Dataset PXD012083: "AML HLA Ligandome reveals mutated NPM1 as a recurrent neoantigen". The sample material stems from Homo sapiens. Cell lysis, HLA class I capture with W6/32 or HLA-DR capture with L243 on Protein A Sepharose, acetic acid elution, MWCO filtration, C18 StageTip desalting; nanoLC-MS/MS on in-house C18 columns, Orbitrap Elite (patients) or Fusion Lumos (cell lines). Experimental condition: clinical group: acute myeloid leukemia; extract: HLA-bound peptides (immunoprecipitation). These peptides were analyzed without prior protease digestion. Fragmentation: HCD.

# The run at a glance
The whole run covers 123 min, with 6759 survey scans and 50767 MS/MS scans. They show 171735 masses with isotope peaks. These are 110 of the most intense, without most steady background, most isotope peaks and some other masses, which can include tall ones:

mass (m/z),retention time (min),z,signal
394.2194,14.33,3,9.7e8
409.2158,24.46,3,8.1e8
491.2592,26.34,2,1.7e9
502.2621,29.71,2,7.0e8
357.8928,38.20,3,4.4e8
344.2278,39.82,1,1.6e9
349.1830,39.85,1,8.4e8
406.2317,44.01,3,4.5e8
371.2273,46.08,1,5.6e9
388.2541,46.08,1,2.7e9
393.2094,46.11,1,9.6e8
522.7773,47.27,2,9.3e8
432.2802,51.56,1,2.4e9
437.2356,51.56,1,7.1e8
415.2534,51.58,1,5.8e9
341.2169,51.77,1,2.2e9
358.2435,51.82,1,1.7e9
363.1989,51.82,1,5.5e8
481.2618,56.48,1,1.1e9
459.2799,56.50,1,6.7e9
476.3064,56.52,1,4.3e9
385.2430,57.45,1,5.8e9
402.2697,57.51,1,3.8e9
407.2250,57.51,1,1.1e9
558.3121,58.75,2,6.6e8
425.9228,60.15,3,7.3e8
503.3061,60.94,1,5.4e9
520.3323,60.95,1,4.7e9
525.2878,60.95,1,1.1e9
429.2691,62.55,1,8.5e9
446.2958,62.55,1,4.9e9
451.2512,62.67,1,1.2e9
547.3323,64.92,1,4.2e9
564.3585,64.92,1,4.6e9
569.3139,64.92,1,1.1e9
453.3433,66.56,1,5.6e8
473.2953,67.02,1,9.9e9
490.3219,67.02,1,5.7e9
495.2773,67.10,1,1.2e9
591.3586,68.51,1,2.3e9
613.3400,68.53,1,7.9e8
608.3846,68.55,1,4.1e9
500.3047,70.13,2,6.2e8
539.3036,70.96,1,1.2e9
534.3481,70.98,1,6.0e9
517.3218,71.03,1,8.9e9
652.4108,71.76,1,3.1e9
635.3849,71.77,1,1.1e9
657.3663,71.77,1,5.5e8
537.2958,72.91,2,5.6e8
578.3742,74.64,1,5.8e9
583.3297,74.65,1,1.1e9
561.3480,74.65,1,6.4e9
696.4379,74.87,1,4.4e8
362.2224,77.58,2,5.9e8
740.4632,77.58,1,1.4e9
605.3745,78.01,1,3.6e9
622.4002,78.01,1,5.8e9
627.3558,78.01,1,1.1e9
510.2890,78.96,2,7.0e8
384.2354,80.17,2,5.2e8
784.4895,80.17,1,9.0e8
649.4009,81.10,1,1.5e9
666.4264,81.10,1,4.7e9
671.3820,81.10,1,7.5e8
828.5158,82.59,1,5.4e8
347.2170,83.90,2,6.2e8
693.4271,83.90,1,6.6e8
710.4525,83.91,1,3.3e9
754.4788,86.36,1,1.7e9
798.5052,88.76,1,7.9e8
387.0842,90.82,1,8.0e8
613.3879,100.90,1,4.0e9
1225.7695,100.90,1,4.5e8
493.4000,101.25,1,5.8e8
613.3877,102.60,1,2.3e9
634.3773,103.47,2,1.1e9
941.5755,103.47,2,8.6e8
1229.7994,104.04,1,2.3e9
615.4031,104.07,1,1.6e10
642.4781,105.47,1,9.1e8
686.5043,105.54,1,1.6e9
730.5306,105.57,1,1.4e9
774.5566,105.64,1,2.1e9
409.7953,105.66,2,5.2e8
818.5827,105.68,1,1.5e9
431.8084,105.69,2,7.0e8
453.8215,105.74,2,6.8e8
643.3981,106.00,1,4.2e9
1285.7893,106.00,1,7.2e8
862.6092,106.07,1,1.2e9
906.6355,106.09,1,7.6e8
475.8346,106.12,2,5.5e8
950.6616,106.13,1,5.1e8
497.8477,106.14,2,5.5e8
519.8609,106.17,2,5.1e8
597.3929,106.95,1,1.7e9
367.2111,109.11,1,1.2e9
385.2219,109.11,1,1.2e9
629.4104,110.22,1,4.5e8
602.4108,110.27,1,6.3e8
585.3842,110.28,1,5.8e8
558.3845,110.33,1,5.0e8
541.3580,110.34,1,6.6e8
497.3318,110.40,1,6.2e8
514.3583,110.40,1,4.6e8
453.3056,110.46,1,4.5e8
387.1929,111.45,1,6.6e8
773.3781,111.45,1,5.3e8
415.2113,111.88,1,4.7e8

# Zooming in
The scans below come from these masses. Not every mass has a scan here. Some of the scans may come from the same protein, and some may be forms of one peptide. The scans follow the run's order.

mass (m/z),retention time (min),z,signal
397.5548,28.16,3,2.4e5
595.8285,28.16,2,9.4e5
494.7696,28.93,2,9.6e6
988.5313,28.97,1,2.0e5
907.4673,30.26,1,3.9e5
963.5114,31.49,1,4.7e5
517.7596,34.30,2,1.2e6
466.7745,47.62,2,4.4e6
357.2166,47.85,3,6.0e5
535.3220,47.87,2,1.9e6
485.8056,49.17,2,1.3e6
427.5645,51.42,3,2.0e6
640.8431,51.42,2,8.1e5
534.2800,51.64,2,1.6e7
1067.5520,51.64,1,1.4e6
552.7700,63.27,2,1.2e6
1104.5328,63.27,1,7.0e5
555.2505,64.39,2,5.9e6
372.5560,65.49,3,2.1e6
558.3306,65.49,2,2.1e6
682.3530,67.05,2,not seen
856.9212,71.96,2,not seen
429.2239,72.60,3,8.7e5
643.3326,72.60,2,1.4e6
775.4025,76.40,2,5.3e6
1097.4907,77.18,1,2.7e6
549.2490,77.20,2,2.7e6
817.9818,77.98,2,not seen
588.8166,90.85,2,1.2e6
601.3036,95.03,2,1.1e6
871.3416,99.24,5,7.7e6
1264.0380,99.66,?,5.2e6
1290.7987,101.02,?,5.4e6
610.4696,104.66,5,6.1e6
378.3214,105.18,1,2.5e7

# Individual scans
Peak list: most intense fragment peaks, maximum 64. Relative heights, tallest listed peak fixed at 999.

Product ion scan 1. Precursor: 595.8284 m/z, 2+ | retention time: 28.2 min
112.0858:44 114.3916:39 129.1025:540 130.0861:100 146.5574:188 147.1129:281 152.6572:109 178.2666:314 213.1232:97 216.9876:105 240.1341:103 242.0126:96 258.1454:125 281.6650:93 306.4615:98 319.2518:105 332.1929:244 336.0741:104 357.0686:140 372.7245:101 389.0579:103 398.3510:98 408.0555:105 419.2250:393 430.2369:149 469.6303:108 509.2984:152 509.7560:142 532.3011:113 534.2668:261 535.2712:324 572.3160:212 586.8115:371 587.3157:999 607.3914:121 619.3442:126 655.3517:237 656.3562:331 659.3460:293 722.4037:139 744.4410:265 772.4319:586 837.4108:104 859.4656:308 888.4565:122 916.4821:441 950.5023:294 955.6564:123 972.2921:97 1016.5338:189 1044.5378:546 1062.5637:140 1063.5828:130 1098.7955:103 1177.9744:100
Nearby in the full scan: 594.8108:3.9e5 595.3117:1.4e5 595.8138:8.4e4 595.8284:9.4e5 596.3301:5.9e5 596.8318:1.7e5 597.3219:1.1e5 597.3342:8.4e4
Marked peaks:
147.1129 → y1
332.1929 → y3
419.2250 → y4
532.3011 → y5
619.3442 → y6
572.3160 → b5
659.3460 → b6
772.4319 → b7
859.4656 → b8
430.2369 → b8++
916.4821 → b9
1044.5378 → b10
129.1025 → y1-H2O
130.0861 → y1-NH3
258.1454 → y2-NH3
1016.5338 → y10-H2O
744.4410 → a7
587.3157 → precursor-NH3++
112.0858 → immonium R-NH3
Peptide call: RSISQSISGQK
Assignment confidence: 99%
From: Transcriptional repressor p66-beta (GATAD2B, Q8WXI9)

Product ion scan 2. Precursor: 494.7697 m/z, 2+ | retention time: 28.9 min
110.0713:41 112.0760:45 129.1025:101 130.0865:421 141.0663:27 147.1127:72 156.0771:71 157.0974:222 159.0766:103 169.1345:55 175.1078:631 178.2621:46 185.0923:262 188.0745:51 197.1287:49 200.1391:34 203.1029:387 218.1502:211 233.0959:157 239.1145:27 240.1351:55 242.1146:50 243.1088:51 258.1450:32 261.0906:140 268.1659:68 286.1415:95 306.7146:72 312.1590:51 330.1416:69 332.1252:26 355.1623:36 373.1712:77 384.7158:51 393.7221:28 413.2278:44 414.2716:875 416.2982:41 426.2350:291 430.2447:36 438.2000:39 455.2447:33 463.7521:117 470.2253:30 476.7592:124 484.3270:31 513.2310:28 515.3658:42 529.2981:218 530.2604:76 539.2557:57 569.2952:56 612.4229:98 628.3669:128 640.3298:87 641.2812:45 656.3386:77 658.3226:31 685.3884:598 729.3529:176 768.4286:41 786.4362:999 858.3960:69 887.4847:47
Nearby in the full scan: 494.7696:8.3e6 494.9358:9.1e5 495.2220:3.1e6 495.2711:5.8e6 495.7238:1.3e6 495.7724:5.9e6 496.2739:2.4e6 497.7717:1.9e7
Marked peaks:
147.1127 → y1
218.1502 → y2
414.2716 → y4
529.2981 → y5
628.3669 → y6
685.3884 → y7
786.4362 → y8
393.7221 → y8++
887.4847 → y9
203.1029 → b2
129.1025 → y1-H2O
130.0865 → y1-NH3
200.1391 → y2-H2O
768.4286 → y8-H2O
384.7158 → y8-H2O++
185.0923 → b2-H2O
286.1415 → b3-H2O
175.1078 → a2
141.0663 → TG-H2O internal
157.0974 → GV internal
159.0766 → TG internal
169.1345 → PV-CO internal
197.1287 → PV internal
240.1351 → TGV-H2O internal
258.1450 → TGV internal
268.1659 → PVA internal
373.1712 → TGVD internal
Peptide call: TTTGVDPVAK
Assignment confidence: 99%
From: Sterol regulatory element-binding protein 1 (SREBF1, P36956)

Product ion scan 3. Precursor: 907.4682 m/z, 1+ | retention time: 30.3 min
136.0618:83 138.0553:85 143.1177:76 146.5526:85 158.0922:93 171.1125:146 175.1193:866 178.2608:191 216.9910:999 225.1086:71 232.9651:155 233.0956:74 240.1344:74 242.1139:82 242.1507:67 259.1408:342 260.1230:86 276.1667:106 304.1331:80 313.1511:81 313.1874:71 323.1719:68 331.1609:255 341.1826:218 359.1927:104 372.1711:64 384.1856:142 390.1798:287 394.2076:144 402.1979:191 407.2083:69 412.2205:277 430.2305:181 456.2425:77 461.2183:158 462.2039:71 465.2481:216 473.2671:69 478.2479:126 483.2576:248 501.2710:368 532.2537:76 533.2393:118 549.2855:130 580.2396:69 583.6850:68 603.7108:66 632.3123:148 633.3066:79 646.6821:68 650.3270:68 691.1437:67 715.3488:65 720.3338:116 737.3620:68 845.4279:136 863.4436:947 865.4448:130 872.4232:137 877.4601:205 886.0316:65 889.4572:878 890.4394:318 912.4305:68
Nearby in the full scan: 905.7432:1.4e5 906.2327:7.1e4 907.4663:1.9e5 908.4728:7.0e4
Marked peaks:
175.1193 → y1
276.1667 → y2
407.2083 → y3
478.2479 → y4
549.2855 → y5
650.3270 → y6
737.3620 → y7
171.1125 → b2
359.1927 → b4
430.2305 → b5
501.2710 → b6
632.3123 → b7
461.2183 → y4-NH3
532.2537 → y5-NH3
633.3066 → y6-NH3
720.3338 → y7-NH3
341.1826 → b4-H2O
412.2205 → b5-H2O
483.2576 → b6-H2O
715.3488 → b8-H2O
143.1177 → a2
889.4572 → precursor-H2O
890.4394 → precursor-NH3
233.0956 → MT internal
242.1139 → STA-H2O internal
260.1230 → STA internal
304.1331 → AMT internal
331.1609 → STAA internal
Peptide call: AVSTAAMTR
Assignment confidence: 99%
From: Host cell factor 1 (HCFC1, P51610)

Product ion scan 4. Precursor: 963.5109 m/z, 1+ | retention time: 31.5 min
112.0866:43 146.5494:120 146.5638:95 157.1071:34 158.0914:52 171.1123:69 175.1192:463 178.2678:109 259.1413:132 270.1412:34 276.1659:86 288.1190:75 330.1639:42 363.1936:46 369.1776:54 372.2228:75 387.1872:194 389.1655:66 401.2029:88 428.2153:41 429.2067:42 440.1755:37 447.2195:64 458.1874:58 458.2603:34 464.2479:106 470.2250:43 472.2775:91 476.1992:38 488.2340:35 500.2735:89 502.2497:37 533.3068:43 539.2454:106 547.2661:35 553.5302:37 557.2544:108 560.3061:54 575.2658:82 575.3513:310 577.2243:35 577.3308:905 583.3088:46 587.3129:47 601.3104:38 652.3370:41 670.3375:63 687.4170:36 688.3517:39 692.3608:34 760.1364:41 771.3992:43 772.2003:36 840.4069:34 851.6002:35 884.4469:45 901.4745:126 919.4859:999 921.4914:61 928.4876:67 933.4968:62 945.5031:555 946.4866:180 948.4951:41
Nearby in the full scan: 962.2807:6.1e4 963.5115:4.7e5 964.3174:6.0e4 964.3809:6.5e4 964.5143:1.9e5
Marked peaks:
175.1192 → y1
276.1659 → y2
363.1936 → y3
464.2479 → y4
577.3308 → y5
692.3608 → y6
171.1123 → b2
387.1872 → b4
500.2735 → b5
601.3104 → b6
688.3517 → b7
157.1071 → y1-H2O
447.2195 → y4-NH3
560.3061 → y5-NH3
369.1776 → b4-H2O
583.3088 → b6-H2O
670.3375 → b7-H2O
771.3992 → b8-H2O
472.2775 → a5
945.5031 → precursor-H2O
946.4866 → precursor-NH3
288.1190 → ATD internal
330.1639 → TDI internal
401.2029 → ATDI internal
112.0866 → immonium R-NH3
Peptide call: VATDITSTR
Assignment confidence: 99%
From: Zinc finger CCCH-type antiviral protein 1 (ZC3HAV1, Q7Z2W4)

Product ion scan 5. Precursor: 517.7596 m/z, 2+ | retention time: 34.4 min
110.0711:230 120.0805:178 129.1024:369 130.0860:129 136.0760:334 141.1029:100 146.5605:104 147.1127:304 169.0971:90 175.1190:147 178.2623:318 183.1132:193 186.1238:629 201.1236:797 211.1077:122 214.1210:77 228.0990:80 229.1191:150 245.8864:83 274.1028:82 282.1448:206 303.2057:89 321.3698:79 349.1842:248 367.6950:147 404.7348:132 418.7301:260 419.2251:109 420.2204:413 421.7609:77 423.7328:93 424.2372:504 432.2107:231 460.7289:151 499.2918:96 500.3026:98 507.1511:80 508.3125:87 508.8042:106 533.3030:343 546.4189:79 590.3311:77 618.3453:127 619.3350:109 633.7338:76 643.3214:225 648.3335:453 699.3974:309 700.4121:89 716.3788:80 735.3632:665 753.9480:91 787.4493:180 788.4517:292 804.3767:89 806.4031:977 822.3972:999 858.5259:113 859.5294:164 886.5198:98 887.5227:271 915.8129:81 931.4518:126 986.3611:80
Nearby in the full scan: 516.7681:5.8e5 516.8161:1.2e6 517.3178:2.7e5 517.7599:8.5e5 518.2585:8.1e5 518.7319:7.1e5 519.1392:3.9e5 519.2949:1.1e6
Marked peaks:
175.1190 → y1
349.1842 → y3
420.2204 → y4
533.3030 → y5
648.3335 → y6
735.3632 → y7
806.4031 → y8
229.1191 → b2
211.1077 → b2-H2O
282.1448 → b3-H2O
201.1236 → a2
274.1028 → ASD internal
Peptide call: EVASDLASSR
Assignment confidence: 99%
From: Centrosome-associated protein ALMS1 (ALMS1, Q8TCU4)

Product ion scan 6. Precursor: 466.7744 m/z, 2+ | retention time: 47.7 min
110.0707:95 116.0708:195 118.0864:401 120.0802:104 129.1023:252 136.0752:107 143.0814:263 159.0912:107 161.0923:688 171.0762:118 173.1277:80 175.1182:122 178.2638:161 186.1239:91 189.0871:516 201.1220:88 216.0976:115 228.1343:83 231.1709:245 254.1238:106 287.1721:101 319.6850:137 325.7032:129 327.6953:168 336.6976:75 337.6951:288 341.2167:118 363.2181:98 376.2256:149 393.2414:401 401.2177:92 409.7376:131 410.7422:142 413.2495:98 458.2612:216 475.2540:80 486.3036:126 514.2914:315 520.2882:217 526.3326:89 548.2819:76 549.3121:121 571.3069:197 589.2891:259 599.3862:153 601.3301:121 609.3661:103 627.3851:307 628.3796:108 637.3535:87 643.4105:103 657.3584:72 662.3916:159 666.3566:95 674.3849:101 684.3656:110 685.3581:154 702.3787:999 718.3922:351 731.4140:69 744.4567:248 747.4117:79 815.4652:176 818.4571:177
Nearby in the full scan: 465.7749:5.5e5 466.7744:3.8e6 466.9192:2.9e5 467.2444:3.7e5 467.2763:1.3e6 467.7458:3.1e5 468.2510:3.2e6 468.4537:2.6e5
Marked peaks:
118.0864 → y1
231.1709 → y2
643.4105 → y6
744.4567 → y7
189.0871 → b2
475.2540 → b5
589.2891 → b6
702.3787 → b7
815.4652 → b8
171.0762 → b2-H2O
684.3656 → b7-H2O
685.3581 → b7-NH3
161.0923 → a2
674.3849 → a7
458.2612 → precursor-NH3++
287.1721 → TGK internal
341.2167 → NLL internal
401.2177 → TGKN internal
413.2495 → GKNL internal
Peptide call: TSTGKNLLV
Assignment confidence: 90%
From: Delta(14)-sterol reductase LBR (LBR, Q14739)

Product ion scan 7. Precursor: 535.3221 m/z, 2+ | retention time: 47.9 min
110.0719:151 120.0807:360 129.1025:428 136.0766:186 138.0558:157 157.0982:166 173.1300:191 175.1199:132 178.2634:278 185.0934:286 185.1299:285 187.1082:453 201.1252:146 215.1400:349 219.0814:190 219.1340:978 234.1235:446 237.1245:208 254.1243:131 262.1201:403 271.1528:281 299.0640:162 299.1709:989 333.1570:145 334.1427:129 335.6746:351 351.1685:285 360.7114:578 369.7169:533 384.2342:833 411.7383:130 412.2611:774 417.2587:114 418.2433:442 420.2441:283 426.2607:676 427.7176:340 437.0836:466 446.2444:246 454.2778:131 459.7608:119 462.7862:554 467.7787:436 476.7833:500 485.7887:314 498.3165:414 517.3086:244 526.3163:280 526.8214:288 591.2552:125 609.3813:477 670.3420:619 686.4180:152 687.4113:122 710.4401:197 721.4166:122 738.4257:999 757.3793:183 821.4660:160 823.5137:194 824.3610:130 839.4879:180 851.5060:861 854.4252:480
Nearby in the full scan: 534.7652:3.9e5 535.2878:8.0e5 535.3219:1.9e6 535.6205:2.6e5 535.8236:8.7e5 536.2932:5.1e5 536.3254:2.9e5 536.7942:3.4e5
Marked peaks:
219.1340 → y2
686.4180 → y6
271.1528 → b2
384.2342 → b3
609.3813 → b5
738.4257 → b6
369.7169 → b6++
851.5060 → b7
426.2607 → b7++
476.7833 → b8++
201.1252 → y2-H2O
254.1243 → b2-NH3
360.7114 → b6-H2O++
417.2587 → b7-H2O++
467.7787 → b8-H2O++
823.5137 → a7
526.3163 → precursor-H2O++
526.8214 → precursor-H2O++ 13C
Peptide call: NRIPKEITV
Assignment confidence: 99%
From: YEATS domain-containing protein 2 (YEATS2, Q9ULM3)

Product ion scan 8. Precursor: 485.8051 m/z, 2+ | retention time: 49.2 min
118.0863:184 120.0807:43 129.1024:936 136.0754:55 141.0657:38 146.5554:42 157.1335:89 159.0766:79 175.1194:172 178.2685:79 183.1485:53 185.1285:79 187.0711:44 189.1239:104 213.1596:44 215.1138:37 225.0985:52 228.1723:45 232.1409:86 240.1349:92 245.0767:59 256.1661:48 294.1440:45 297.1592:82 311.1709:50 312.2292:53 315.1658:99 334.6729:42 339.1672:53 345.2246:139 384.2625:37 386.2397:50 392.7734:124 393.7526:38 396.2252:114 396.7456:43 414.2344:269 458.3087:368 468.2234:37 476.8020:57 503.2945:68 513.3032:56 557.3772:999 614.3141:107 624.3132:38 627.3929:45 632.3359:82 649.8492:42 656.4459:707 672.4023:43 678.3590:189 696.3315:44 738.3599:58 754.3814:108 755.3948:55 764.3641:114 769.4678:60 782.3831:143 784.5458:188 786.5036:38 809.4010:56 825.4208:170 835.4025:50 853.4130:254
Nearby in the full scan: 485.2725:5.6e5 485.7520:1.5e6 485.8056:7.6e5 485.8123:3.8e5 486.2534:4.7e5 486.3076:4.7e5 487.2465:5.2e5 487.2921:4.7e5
Marked peaks:
175.1194 → y1
232.1409 → y2
345.2246 → y3
458.3087 → y4
557.3772 → y5
656.4459 → y6
784.5458 → y7
392.7734 → y7++
187.0711 → b2
315.1658 → b3
414.2344 → b4
513.3032 → b5
215.1138 → y2-NH3
384.2625 → y7-NH3++
297.1592 → b3-H2O
396.2252 → b4-H2O
159.0766 → a2
386.2397 → a4
476.8020 → precursor-H2O++
213.1596 → VL internal
228.1723 → KV internal
312.2292 → VVL internal
Peptide call: GEKVVLIGR
Assignment confidence: 99%
From: Sideroflexin-3 (SFXN3, Q9BWM7)

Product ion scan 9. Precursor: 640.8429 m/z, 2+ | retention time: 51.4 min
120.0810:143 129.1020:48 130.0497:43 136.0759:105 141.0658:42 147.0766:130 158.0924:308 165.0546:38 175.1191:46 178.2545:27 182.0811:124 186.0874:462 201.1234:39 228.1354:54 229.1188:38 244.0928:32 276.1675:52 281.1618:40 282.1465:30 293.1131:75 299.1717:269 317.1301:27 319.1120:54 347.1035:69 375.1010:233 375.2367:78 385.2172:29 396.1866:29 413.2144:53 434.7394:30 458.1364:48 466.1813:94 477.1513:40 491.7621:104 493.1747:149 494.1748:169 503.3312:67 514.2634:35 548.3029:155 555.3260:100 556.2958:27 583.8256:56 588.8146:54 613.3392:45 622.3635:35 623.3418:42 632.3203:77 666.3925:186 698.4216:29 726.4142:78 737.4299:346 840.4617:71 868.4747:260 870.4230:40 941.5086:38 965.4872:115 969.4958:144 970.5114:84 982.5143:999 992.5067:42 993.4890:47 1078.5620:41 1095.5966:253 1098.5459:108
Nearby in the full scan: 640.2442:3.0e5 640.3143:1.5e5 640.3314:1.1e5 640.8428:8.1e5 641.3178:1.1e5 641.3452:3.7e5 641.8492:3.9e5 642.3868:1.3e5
Marked peaks:
175.1191 → y1
276.1675 → y2
375.2367 → y3
503.3312 → y4
666.3925 → y5
737.4299 → y6
868.4747 → y7
434.7394 → y7++
982.5143 → y8
491.7621 → y8++
1095.5966 → y9
548.3029 → y9++
583.8256 → y10++
186.0874 → b2
299.1717 → b3
413.2144 → b4
965.4872 → y8-NH3
1078.5620 → y9-NH3
281.1618 → b3-H2O
282.1465 → b3-NH3
396.1866 → b4-NH3
158.0924 → a2
385.2172 → a4
201.1234 → VT internal
228.1354 → IN internal
317.1301 → NMA internal
136.0759 → immonium Y
Peptide call: NAINMAYKVTR
Assignment confidence: 99%
From: P2Y purinoceptor 2 (P2RY2, P41231)

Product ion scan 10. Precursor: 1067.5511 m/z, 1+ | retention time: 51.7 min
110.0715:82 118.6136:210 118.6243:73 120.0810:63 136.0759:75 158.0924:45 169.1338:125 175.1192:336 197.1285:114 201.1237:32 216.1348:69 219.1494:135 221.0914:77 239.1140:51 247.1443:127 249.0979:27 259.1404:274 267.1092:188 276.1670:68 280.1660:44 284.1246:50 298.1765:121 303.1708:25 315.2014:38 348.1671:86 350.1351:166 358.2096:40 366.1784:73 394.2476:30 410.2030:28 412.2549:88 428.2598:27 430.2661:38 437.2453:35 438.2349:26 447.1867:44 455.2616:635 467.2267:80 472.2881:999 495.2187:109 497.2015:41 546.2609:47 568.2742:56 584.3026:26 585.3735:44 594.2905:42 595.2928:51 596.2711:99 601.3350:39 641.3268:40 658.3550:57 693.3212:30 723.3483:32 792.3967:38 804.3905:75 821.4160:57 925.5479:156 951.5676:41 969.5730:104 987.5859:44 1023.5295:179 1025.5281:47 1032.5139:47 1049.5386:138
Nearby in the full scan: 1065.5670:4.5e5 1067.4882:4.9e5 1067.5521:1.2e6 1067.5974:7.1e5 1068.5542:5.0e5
Marked peaks:
175.1192 → y1
276.1670 → y2
472.2881 → y4
601.3350 → y5
658.3550 → y6
821.4160 → y7
247.1443 → b2
410.2030 → b3
467.2267 → b4
596.2711 → b5
693.3212 → b6
792.3967 → b7
455.2616 → y4-NH3
584.3026 → y5-NH3
641.3268 → y6-NH3
804.3905 → y7-NH3
219.1494 → a2
568.2742 → a5
1049.5386 → precursor-H2O
169.1338 → PV-CO internal
197.1285 → PV internal
201.1237 → VT internal
221.0914 → YG internal
280.1660 → PVT-H2O internal
284.1246 → GEP internal
298.1765 → PVT internal
350.1351 → YGE internal
447.1867 → YGEP internal
120.0810 → immonium F
136.0759 → immonium Y
Peptide call: FVYGEPVTR
Assignment confidence: 99%
From: Sterol regulatory element-binding protein 1 (SREBF1, P36956)

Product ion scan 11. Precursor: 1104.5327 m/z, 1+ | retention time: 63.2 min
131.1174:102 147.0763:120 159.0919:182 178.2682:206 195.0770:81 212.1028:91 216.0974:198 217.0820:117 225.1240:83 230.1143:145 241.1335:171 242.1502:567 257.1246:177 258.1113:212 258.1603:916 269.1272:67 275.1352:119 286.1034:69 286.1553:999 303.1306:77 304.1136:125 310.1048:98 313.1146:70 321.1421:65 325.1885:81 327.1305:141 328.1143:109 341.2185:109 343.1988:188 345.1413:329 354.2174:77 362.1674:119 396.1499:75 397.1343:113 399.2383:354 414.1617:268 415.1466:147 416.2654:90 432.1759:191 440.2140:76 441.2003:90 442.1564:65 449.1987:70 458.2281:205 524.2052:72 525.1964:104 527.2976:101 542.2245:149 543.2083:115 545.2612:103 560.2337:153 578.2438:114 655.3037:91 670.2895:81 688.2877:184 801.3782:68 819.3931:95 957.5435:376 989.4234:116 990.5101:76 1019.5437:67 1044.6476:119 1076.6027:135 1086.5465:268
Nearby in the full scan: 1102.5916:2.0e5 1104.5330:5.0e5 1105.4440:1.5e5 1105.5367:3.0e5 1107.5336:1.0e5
Marked peaks:
147.0763 → y1
275.1352 → y2
362.1674 → y3
578.2438 → y5
819.3931 → y7
286.1553 → b2
399.2383 → b3
527.2976 → b4
257.1246 → y2-H2O
560.2337 → y5-H2O
688.2877 → y6-H2O
801.3782 → y7-H2O
258.1603 → a2
286.1034 → TDS-H2O internal
304.1136 → TDS internal
325.1885 → LQT-H2O internal
327.1305 → QTD-H2O internal
341.2185 → VLQ internal
343.1988 → LQT internal
345.1413 → QTD internal
432.1759 → QTDS internal
458.2281 → LQTD internal
159.0919 → immonium W
Peptide call: WVLQTDSQQ
Assignment confidence: 99%
From: Leucine-rich repeat-containing protein 59 (LRRC59, Q96AG4)

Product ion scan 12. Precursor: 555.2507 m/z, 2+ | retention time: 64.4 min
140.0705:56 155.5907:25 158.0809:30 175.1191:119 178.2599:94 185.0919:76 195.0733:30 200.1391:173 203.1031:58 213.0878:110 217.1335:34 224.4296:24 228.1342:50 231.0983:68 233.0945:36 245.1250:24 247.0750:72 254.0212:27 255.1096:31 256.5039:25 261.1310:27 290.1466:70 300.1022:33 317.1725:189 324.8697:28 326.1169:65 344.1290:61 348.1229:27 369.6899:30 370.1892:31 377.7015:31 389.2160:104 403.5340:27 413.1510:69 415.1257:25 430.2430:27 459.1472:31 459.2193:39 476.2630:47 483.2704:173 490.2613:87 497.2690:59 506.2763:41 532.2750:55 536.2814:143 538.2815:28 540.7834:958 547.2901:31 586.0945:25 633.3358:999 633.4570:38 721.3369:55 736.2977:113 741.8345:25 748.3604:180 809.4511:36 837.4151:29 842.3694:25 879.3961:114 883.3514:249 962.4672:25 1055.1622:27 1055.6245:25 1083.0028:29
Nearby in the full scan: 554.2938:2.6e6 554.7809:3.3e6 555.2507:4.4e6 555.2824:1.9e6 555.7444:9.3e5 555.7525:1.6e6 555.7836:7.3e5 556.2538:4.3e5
Marked peaks:
175.1191 → y1
290.1466 → y2
389.2160 → y3
536.2814 → y4
633.3358 → y5
317.1725 → y5++
748.3604 → y6
879.3961 → y7
231.0983 → b2
213.0878 → b2-H2O
344.1290 → b3-H2O
459.1472 → b4-H2O
203.1031 → a2
348.1229 → TMD internal
Peptide call: ETMDPFVDR
Assignment confidence: 99%
From: Nucleoporin NUP188 (NUP188, Q5SRE5)

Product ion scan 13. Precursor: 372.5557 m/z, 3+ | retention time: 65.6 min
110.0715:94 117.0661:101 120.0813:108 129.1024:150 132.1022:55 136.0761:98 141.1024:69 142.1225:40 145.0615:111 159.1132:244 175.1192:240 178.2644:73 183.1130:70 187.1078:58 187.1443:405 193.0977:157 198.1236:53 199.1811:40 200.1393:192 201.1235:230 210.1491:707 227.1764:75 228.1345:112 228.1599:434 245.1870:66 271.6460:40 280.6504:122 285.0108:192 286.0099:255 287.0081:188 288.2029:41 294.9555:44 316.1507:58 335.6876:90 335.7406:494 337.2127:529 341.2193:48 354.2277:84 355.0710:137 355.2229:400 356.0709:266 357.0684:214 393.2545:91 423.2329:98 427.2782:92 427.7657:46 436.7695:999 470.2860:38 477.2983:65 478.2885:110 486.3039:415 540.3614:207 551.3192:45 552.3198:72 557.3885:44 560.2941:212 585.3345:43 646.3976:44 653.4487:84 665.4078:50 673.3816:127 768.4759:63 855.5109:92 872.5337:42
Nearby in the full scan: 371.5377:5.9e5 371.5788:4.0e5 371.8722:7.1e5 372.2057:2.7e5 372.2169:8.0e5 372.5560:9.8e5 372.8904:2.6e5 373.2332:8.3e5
Marked peaks:
175.1192 → y1
288.2029 → y2
557.3885 → y4
335.7406 → y5++
393.2545 → y6++
872.5337 → y7
436.7695 → y7++
486.3039 → y8++
145.0615 → b2
427.2782 → y3-NH3
540.3614 → y4-NH3
653.4487 → y5-NH3
768.4759 → y6-NH3
855.5109 → y7-NH3
427.7657 → y7-H2O++
477.2983 → y8-H2O++
117.0661 → a2
316.1507 → SDI internal
Peptide call: GSVSDIIRLR
Assignment confidence: 99%
From: Serine/threonine-protein kinase 3 (STK3, Q13188) (or a close relative)

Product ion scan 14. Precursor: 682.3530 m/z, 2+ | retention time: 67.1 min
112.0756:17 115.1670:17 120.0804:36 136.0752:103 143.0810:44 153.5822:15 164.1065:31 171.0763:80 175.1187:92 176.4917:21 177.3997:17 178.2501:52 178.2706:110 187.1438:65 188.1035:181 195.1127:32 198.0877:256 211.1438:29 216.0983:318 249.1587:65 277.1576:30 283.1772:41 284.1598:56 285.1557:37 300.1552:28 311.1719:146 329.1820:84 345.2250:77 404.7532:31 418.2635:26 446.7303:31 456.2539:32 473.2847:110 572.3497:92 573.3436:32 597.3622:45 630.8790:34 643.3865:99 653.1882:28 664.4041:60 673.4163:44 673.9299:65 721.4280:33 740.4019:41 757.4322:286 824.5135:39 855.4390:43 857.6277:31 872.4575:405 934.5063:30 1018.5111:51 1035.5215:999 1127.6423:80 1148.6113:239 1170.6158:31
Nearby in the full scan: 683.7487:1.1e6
Marked peaks:
175.1187 → y1
345.2250 → y3
473.2847 → y4
572.3497 → y5
643.3865 → y6
757.4322 → y7
872.4575 → y8
1035.5215 → y9
1148.6113 → y10
216.0983 → b2
329.1820 → b3
456.2539 → y4-NH3
740.4019 → y7-NH3
855.4390 → y8-NH3
198.0877 → b2-H2O
311.1719 → b3-H2O
188.1035 → a2
285.1557 → NAV internal
136.0752 → immonium Y
Peptide call: NTIYDNAVQGLR
Assignment confidence: 99%
From: Leucine-rich repeat-containing protein 59 (LRRC59, Q96AG4)

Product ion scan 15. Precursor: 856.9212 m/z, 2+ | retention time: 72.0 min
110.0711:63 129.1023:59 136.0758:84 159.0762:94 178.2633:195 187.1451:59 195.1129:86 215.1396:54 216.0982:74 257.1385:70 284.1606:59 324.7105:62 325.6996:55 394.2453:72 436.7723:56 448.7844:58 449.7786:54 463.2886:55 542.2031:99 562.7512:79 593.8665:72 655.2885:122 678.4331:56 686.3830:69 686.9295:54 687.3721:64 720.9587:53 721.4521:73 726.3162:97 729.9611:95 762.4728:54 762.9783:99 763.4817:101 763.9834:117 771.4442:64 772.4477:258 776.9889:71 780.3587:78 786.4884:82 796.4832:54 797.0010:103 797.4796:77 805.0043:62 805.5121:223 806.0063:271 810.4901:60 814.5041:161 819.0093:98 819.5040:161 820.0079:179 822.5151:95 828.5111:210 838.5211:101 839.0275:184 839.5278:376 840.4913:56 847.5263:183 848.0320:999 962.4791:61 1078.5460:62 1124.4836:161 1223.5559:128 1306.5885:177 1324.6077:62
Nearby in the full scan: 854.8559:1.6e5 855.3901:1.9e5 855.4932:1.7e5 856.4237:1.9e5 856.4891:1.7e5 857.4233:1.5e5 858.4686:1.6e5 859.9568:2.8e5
Marked peaks:
216.0982 → b2
1124.4836 → b10
562.7512 → b10++
1223.5559 → b11
1324.6077 → b12
686.3830 → y7-H2O
1306.5885 → b12-H2O
110.0711 → immonium H
Peptide call: NTEPHSITEDVTISAV
Assignment confidence: 90%
From: Nuclear pore complex protein Nup107 (NUP107, P57740)

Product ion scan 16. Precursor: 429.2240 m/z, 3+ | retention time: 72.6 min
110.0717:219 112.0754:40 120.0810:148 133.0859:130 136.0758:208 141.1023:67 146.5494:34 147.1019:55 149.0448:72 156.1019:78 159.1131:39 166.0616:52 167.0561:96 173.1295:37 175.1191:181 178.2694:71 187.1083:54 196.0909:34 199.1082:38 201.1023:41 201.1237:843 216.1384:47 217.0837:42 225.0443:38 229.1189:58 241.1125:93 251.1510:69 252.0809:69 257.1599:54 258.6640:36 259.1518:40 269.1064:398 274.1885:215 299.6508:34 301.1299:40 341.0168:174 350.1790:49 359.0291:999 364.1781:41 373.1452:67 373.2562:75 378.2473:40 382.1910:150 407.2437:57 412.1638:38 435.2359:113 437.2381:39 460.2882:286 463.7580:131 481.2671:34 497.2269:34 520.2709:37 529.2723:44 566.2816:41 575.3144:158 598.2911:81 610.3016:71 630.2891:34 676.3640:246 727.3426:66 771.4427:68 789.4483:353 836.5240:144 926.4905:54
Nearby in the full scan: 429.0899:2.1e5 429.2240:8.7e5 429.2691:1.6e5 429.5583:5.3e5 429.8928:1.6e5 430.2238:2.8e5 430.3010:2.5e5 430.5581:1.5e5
Marked peaks:
175.1191 → y1
274.1885 → y2
373.2562 → y3
460.2882 → y4
575.3144 → y5
676.3640 → y6
789.4483 → y7
463.7580 → y8++
529.2723 → y9++
229.1189 → b2
610.3016 → b5
257.1599 → y2-NH3
771.4427 → y7-H2O
520.2709 → y9-H2O++
201.1237 → a2
159.1131 → SV-CO internal
187.1083 → SV internal
217.0837 → TD internal
241.1125 → MH-CO internal
251.1510 → HL internal
269.1064 → MH internal
382.1910 → IMH internal
110.0717 → immonium H
Peptide call: DIMHLTDSVVR
Assignment confidence: 99%
From: Nucleoporin NUP188 (NUP188, Q5SRE5)

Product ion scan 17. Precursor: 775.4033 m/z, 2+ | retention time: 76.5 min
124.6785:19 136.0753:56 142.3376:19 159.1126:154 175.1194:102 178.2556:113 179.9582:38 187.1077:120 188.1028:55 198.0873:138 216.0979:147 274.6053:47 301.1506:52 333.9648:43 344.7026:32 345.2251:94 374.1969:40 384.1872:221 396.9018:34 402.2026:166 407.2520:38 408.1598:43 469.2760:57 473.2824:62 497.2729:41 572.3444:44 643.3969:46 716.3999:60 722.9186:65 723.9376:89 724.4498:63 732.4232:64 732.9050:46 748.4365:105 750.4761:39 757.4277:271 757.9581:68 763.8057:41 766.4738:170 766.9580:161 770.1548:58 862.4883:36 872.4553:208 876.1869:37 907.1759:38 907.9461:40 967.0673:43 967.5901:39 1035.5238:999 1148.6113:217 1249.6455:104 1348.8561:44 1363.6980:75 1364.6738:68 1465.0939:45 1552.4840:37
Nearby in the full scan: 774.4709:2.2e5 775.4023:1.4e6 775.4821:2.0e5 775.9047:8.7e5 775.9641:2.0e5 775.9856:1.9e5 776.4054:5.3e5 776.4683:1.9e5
Against scan 14, this peptide measures about 186.10 Da heavier. Shared peaks include that scan's y3, y4, y5, y6, y7, y8, y9 and y10. Moved by the same mass: that scan's b2 to 402.2026 (b4 here).
Marked peaks:
175.1194 → y1
345.2251 → y3
473.2824 → y4
572.3444 → y5
643.3969 → y6
757.4277 → y7
872.4553 → y8
1035.5238 → y9
1148.6113 → y10
1249.6455 → y11
1363.6980 → y12
187.1077 → b2
301.1506 → b3
402.2026 → b4
384.1872 → b4-H2O
497.2729 → b5-H2O
159.1126 → a2
188.1028 → NT-CO internal
198.0873 → NT-H2O internal
216.0979 → NT internal
136.0753 → immonium Y
Peptide call: SVNTIYDNAVQGLR
Assignment confidence: 99%
From: Leucine-rich repeat-containing protein 59 (LRRC59, Q96AG4)

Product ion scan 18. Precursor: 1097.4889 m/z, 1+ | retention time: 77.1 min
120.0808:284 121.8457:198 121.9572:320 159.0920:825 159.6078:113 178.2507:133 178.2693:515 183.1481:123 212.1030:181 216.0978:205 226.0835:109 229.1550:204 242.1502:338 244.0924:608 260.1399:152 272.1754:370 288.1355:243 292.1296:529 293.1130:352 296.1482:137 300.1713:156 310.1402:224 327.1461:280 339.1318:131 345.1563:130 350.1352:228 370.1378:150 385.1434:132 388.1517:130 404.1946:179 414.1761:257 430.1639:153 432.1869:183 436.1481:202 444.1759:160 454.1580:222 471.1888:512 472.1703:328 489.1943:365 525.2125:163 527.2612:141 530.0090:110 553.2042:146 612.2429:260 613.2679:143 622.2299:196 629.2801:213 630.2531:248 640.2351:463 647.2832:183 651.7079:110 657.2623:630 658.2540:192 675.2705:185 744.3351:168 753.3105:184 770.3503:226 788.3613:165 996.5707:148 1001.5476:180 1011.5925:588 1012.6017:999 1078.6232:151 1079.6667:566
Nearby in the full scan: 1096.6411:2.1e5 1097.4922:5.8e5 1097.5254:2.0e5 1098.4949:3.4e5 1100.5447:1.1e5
Marked peaks:
310.1402 → y2
244.0924 → b2
388.1517 → b4
489.1943 → b5
675.2705 → b6
788.3613 → b7
292.1296 → y2-H2O
370.1378 → b4-H2O
471.1888 → b5-H2O
472.1703 → b5-NH3
657.2623 → b6-H2O
658.2540 → b6-NH3
770.3503 → b7-H2O
216.0978 → a2
647.2832 → a6
327.1461 → GTW-H2O internal
345.1563 → GTW internal
432.1869 → SGTW internal
159.0920 → immonium W
Peptide call: NESGTWIQY
Assignment confidence: 99%
From: Zinc finger CCCH-type antiviral protein 1 (ZC3HAV1, Q7Z2W4)

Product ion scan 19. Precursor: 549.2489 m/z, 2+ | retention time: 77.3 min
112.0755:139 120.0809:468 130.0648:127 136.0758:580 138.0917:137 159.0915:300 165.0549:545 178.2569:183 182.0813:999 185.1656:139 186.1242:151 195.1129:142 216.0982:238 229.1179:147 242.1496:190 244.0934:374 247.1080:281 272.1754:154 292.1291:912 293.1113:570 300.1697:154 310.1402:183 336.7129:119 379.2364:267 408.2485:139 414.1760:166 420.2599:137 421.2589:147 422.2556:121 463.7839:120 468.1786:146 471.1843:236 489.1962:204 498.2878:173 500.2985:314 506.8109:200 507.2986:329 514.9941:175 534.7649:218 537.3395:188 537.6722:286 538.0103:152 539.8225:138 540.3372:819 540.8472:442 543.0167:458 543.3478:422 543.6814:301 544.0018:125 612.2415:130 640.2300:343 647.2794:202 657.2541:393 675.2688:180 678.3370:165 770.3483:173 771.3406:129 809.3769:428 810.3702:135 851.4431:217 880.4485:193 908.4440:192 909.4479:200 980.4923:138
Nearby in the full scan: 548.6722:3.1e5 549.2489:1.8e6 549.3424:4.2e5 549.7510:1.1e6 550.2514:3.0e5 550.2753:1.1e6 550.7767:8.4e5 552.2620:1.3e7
The same neutral mass as scan 18, at another charge and at about the same time. Shared peaks include scan 18's b2, b5, b6 and y2.
Marked peaks:
182.0813 → y1
310.1402 → y2
244.0934 → b2
489.1962 → b5
675.2688 → b6
292.1291 → y2-H2O
293.1113 → y2-NH3
471.1843 → b5-H2O
770.3483 → b7-H2O
216.0982 → a2
647.2794 → a6
136.0758 → immonium Y
159.0915 → immonium W
Peptide call: NESGTWIQY
Assignment confidence: 99%
From: Zinc finger CCCH-type antiviral protein 1 (ZC3HAV1, Q7Z2W4)

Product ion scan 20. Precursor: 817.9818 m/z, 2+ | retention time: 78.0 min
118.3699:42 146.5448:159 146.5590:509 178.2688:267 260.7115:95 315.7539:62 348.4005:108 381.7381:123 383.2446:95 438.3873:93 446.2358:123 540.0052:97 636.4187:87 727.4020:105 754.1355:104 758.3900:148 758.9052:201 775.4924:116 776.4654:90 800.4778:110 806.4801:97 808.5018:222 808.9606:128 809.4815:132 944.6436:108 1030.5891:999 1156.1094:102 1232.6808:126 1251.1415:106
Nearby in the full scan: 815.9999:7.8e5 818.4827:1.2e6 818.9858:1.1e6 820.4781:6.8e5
Marked peaks: -
Peptide call: not identified

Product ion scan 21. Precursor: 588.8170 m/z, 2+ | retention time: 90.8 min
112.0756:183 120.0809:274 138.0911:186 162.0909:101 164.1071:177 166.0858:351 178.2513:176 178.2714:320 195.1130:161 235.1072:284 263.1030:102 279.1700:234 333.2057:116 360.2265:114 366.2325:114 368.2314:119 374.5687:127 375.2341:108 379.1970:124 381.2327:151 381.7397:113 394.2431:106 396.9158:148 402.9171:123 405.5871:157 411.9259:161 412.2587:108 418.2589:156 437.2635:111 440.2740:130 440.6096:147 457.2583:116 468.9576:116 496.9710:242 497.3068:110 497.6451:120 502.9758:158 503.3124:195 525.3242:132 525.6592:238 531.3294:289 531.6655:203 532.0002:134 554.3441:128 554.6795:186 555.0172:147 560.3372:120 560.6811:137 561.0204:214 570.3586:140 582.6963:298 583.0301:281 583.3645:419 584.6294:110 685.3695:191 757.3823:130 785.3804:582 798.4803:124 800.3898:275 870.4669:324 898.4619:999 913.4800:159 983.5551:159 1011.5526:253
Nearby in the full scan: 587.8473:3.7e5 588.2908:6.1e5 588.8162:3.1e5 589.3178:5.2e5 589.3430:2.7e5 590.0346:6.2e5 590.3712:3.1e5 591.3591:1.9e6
Marked peaks:
166.0858 → y1
279.1700 → y2
785.3804 → b7
898.4619 → b8
1011.5526 → b9
757.3823 → a7
870.4669 → a8
983.5551 → a9
120.0809 → immonium F
Peptide call: DEVDRAVILF
Assignment confidence: 90%
From: Inositol hexakisphosphate and diphosphoinositol-pentakisphosphate kinase 2 (PPIP5K2, O43314)

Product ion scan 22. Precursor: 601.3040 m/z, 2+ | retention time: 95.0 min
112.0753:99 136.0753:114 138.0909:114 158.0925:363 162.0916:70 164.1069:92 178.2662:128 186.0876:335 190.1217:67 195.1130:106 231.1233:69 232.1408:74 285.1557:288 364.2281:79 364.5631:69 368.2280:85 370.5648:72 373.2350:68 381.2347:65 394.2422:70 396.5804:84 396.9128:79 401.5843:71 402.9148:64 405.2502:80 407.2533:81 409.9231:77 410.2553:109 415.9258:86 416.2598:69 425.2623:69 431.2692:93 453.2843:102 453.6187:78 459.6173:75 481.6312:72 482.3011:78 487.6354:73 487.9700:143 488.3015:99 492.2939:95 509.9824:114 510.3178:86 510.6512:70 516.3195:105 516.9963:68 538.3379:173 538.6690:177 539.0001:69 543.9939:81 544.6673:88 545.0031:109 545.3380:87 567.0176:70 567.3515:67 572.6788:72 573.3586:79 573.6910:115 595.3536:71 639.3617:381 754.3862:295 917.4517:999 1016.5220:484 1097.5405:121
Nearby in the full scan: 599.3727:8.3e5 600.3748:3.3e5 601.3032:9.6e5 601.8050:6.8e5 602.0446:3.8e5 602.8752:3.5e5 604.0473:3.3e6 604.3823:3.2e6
Marked peaks:
232.1408 → y2
492.2939 → y4
639.3617 → y5
754.3862 → y6
917.4517 → y7
1016.5220 → y8
186.0876 → b2
285.1557 → b3
158.0925 → a2
136.0753 → immonium Y
Peptide call: NAVYDFFIGR
Assignment confidence: 99%
From: Delta(14)-sterol reductase LBR (LBR, Q14739)

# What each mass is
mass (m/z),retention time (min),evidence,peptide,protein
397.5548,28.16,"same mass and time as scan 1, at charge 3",RSISQSISGQK,GATAD2B
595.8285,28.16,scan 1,RSISQSISGQK,GATAD2B
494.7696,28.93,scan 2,TTTGVDPVAK,SREBF1
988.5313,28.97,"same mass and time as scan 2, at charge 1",TTTGVDPVAK,SREBF1
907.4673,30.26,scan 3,AVSTAAMTR,HCFC1
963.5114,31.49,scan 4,VATDITSTR,ZC3HAV1
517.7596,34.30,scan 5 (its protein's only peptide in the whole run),EVASDLASSR,ALMS1 (rests on one peptide)
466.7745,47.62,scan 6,TSTGKNLLV,LBR
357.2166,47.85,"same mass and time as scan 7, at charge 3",NRIPKEITV,YEATS2
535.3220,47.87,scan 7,NRIPKEITV,YEATS2
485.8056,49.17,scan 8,GEKVVLIGR,SFXN3
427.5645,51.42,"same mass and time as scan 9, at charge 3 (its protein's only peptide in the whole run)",NAINMAYKVTR,P2RY2 (rests on one peptide)
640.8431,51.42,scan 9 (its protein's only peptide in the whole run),NAINMAYKVTR,P2RY2 (rests on one peptide)
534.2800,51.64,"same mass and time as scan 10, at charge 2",FVYGEPVTR,SREBF1
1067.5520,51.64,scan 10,FVYGEPVTR,SREBF1
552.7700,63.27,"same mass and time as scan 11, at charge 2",WVLQTDSQQ,LRRC59
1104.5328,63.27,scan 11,WVLQTDSQQ,LRRC59
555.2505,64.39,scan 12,ETMDPFVDR,NUP188
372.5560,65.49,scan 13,GSVSDIIRLR,STK3 (or a close relative)
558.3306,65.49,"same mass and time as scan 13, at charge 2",GSVSDIIRLR,STK3 (or a close relative)
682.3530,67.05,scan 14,NTIYDNAVQGLR,LRRC59
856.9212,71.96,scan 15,NTEPHSITEDVTISAV,NUP107
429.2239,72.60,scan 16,DIMHLTDSVVR,NUP188
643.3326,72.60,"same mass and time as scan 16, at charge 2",DIMHLTDSVVR,NUP188
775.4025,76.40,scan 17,SVNTIYDNAVQGLR,LRRC59
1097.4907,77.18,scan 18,NESGTWIQY,ZC3HAV1
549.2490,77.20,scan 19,NESGTWIQY,ZC3HAV1
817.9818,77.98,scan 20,not assigned,-
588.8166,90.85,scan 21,DEVDRAVILF,PPIP5K2
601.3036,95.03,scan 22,NAVYDFFIGR,LBR
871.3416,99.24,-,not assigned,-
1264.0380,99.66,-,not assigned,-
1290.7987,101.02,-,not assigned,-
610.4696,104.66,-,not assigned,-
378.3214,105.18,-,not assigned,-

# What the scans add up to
- Scans 2 and 10: 2 peptides of Sterol regulatory element-binding protein 1 (SREBF1, P36956). These scans cover residues 565-573 and 865-874 of its 1147 residues.
- Scans 4, 18 and 19: 2 peptides of Zinc finger CCCH-type antiviral protein 1 (ZC3HAV1, Q7Z2W4). These scans cover residues 435-443 and 613-621 of its 902 residues.
- Scans 6 and 22: 2 peptides of Delta(14)-sterol reductase LBR (LBR, Q14739). These scans cover residues 363-372 and 528-536 of its 615 residues.
- Scans 11, 14 and 17: 3 peptides of Leucine-rich repeat-containing protein 59 (LRRC59, Q96AG4). These scans cover residues 279-292 and 299-307 of its 307 residues.
- Scans 12 and 16: 2 peptides of Nucleoporin NUP188 (NUP188, Q5SRE5). These scans cover residues 256-264 and 1119-1129 of its 1749 residues.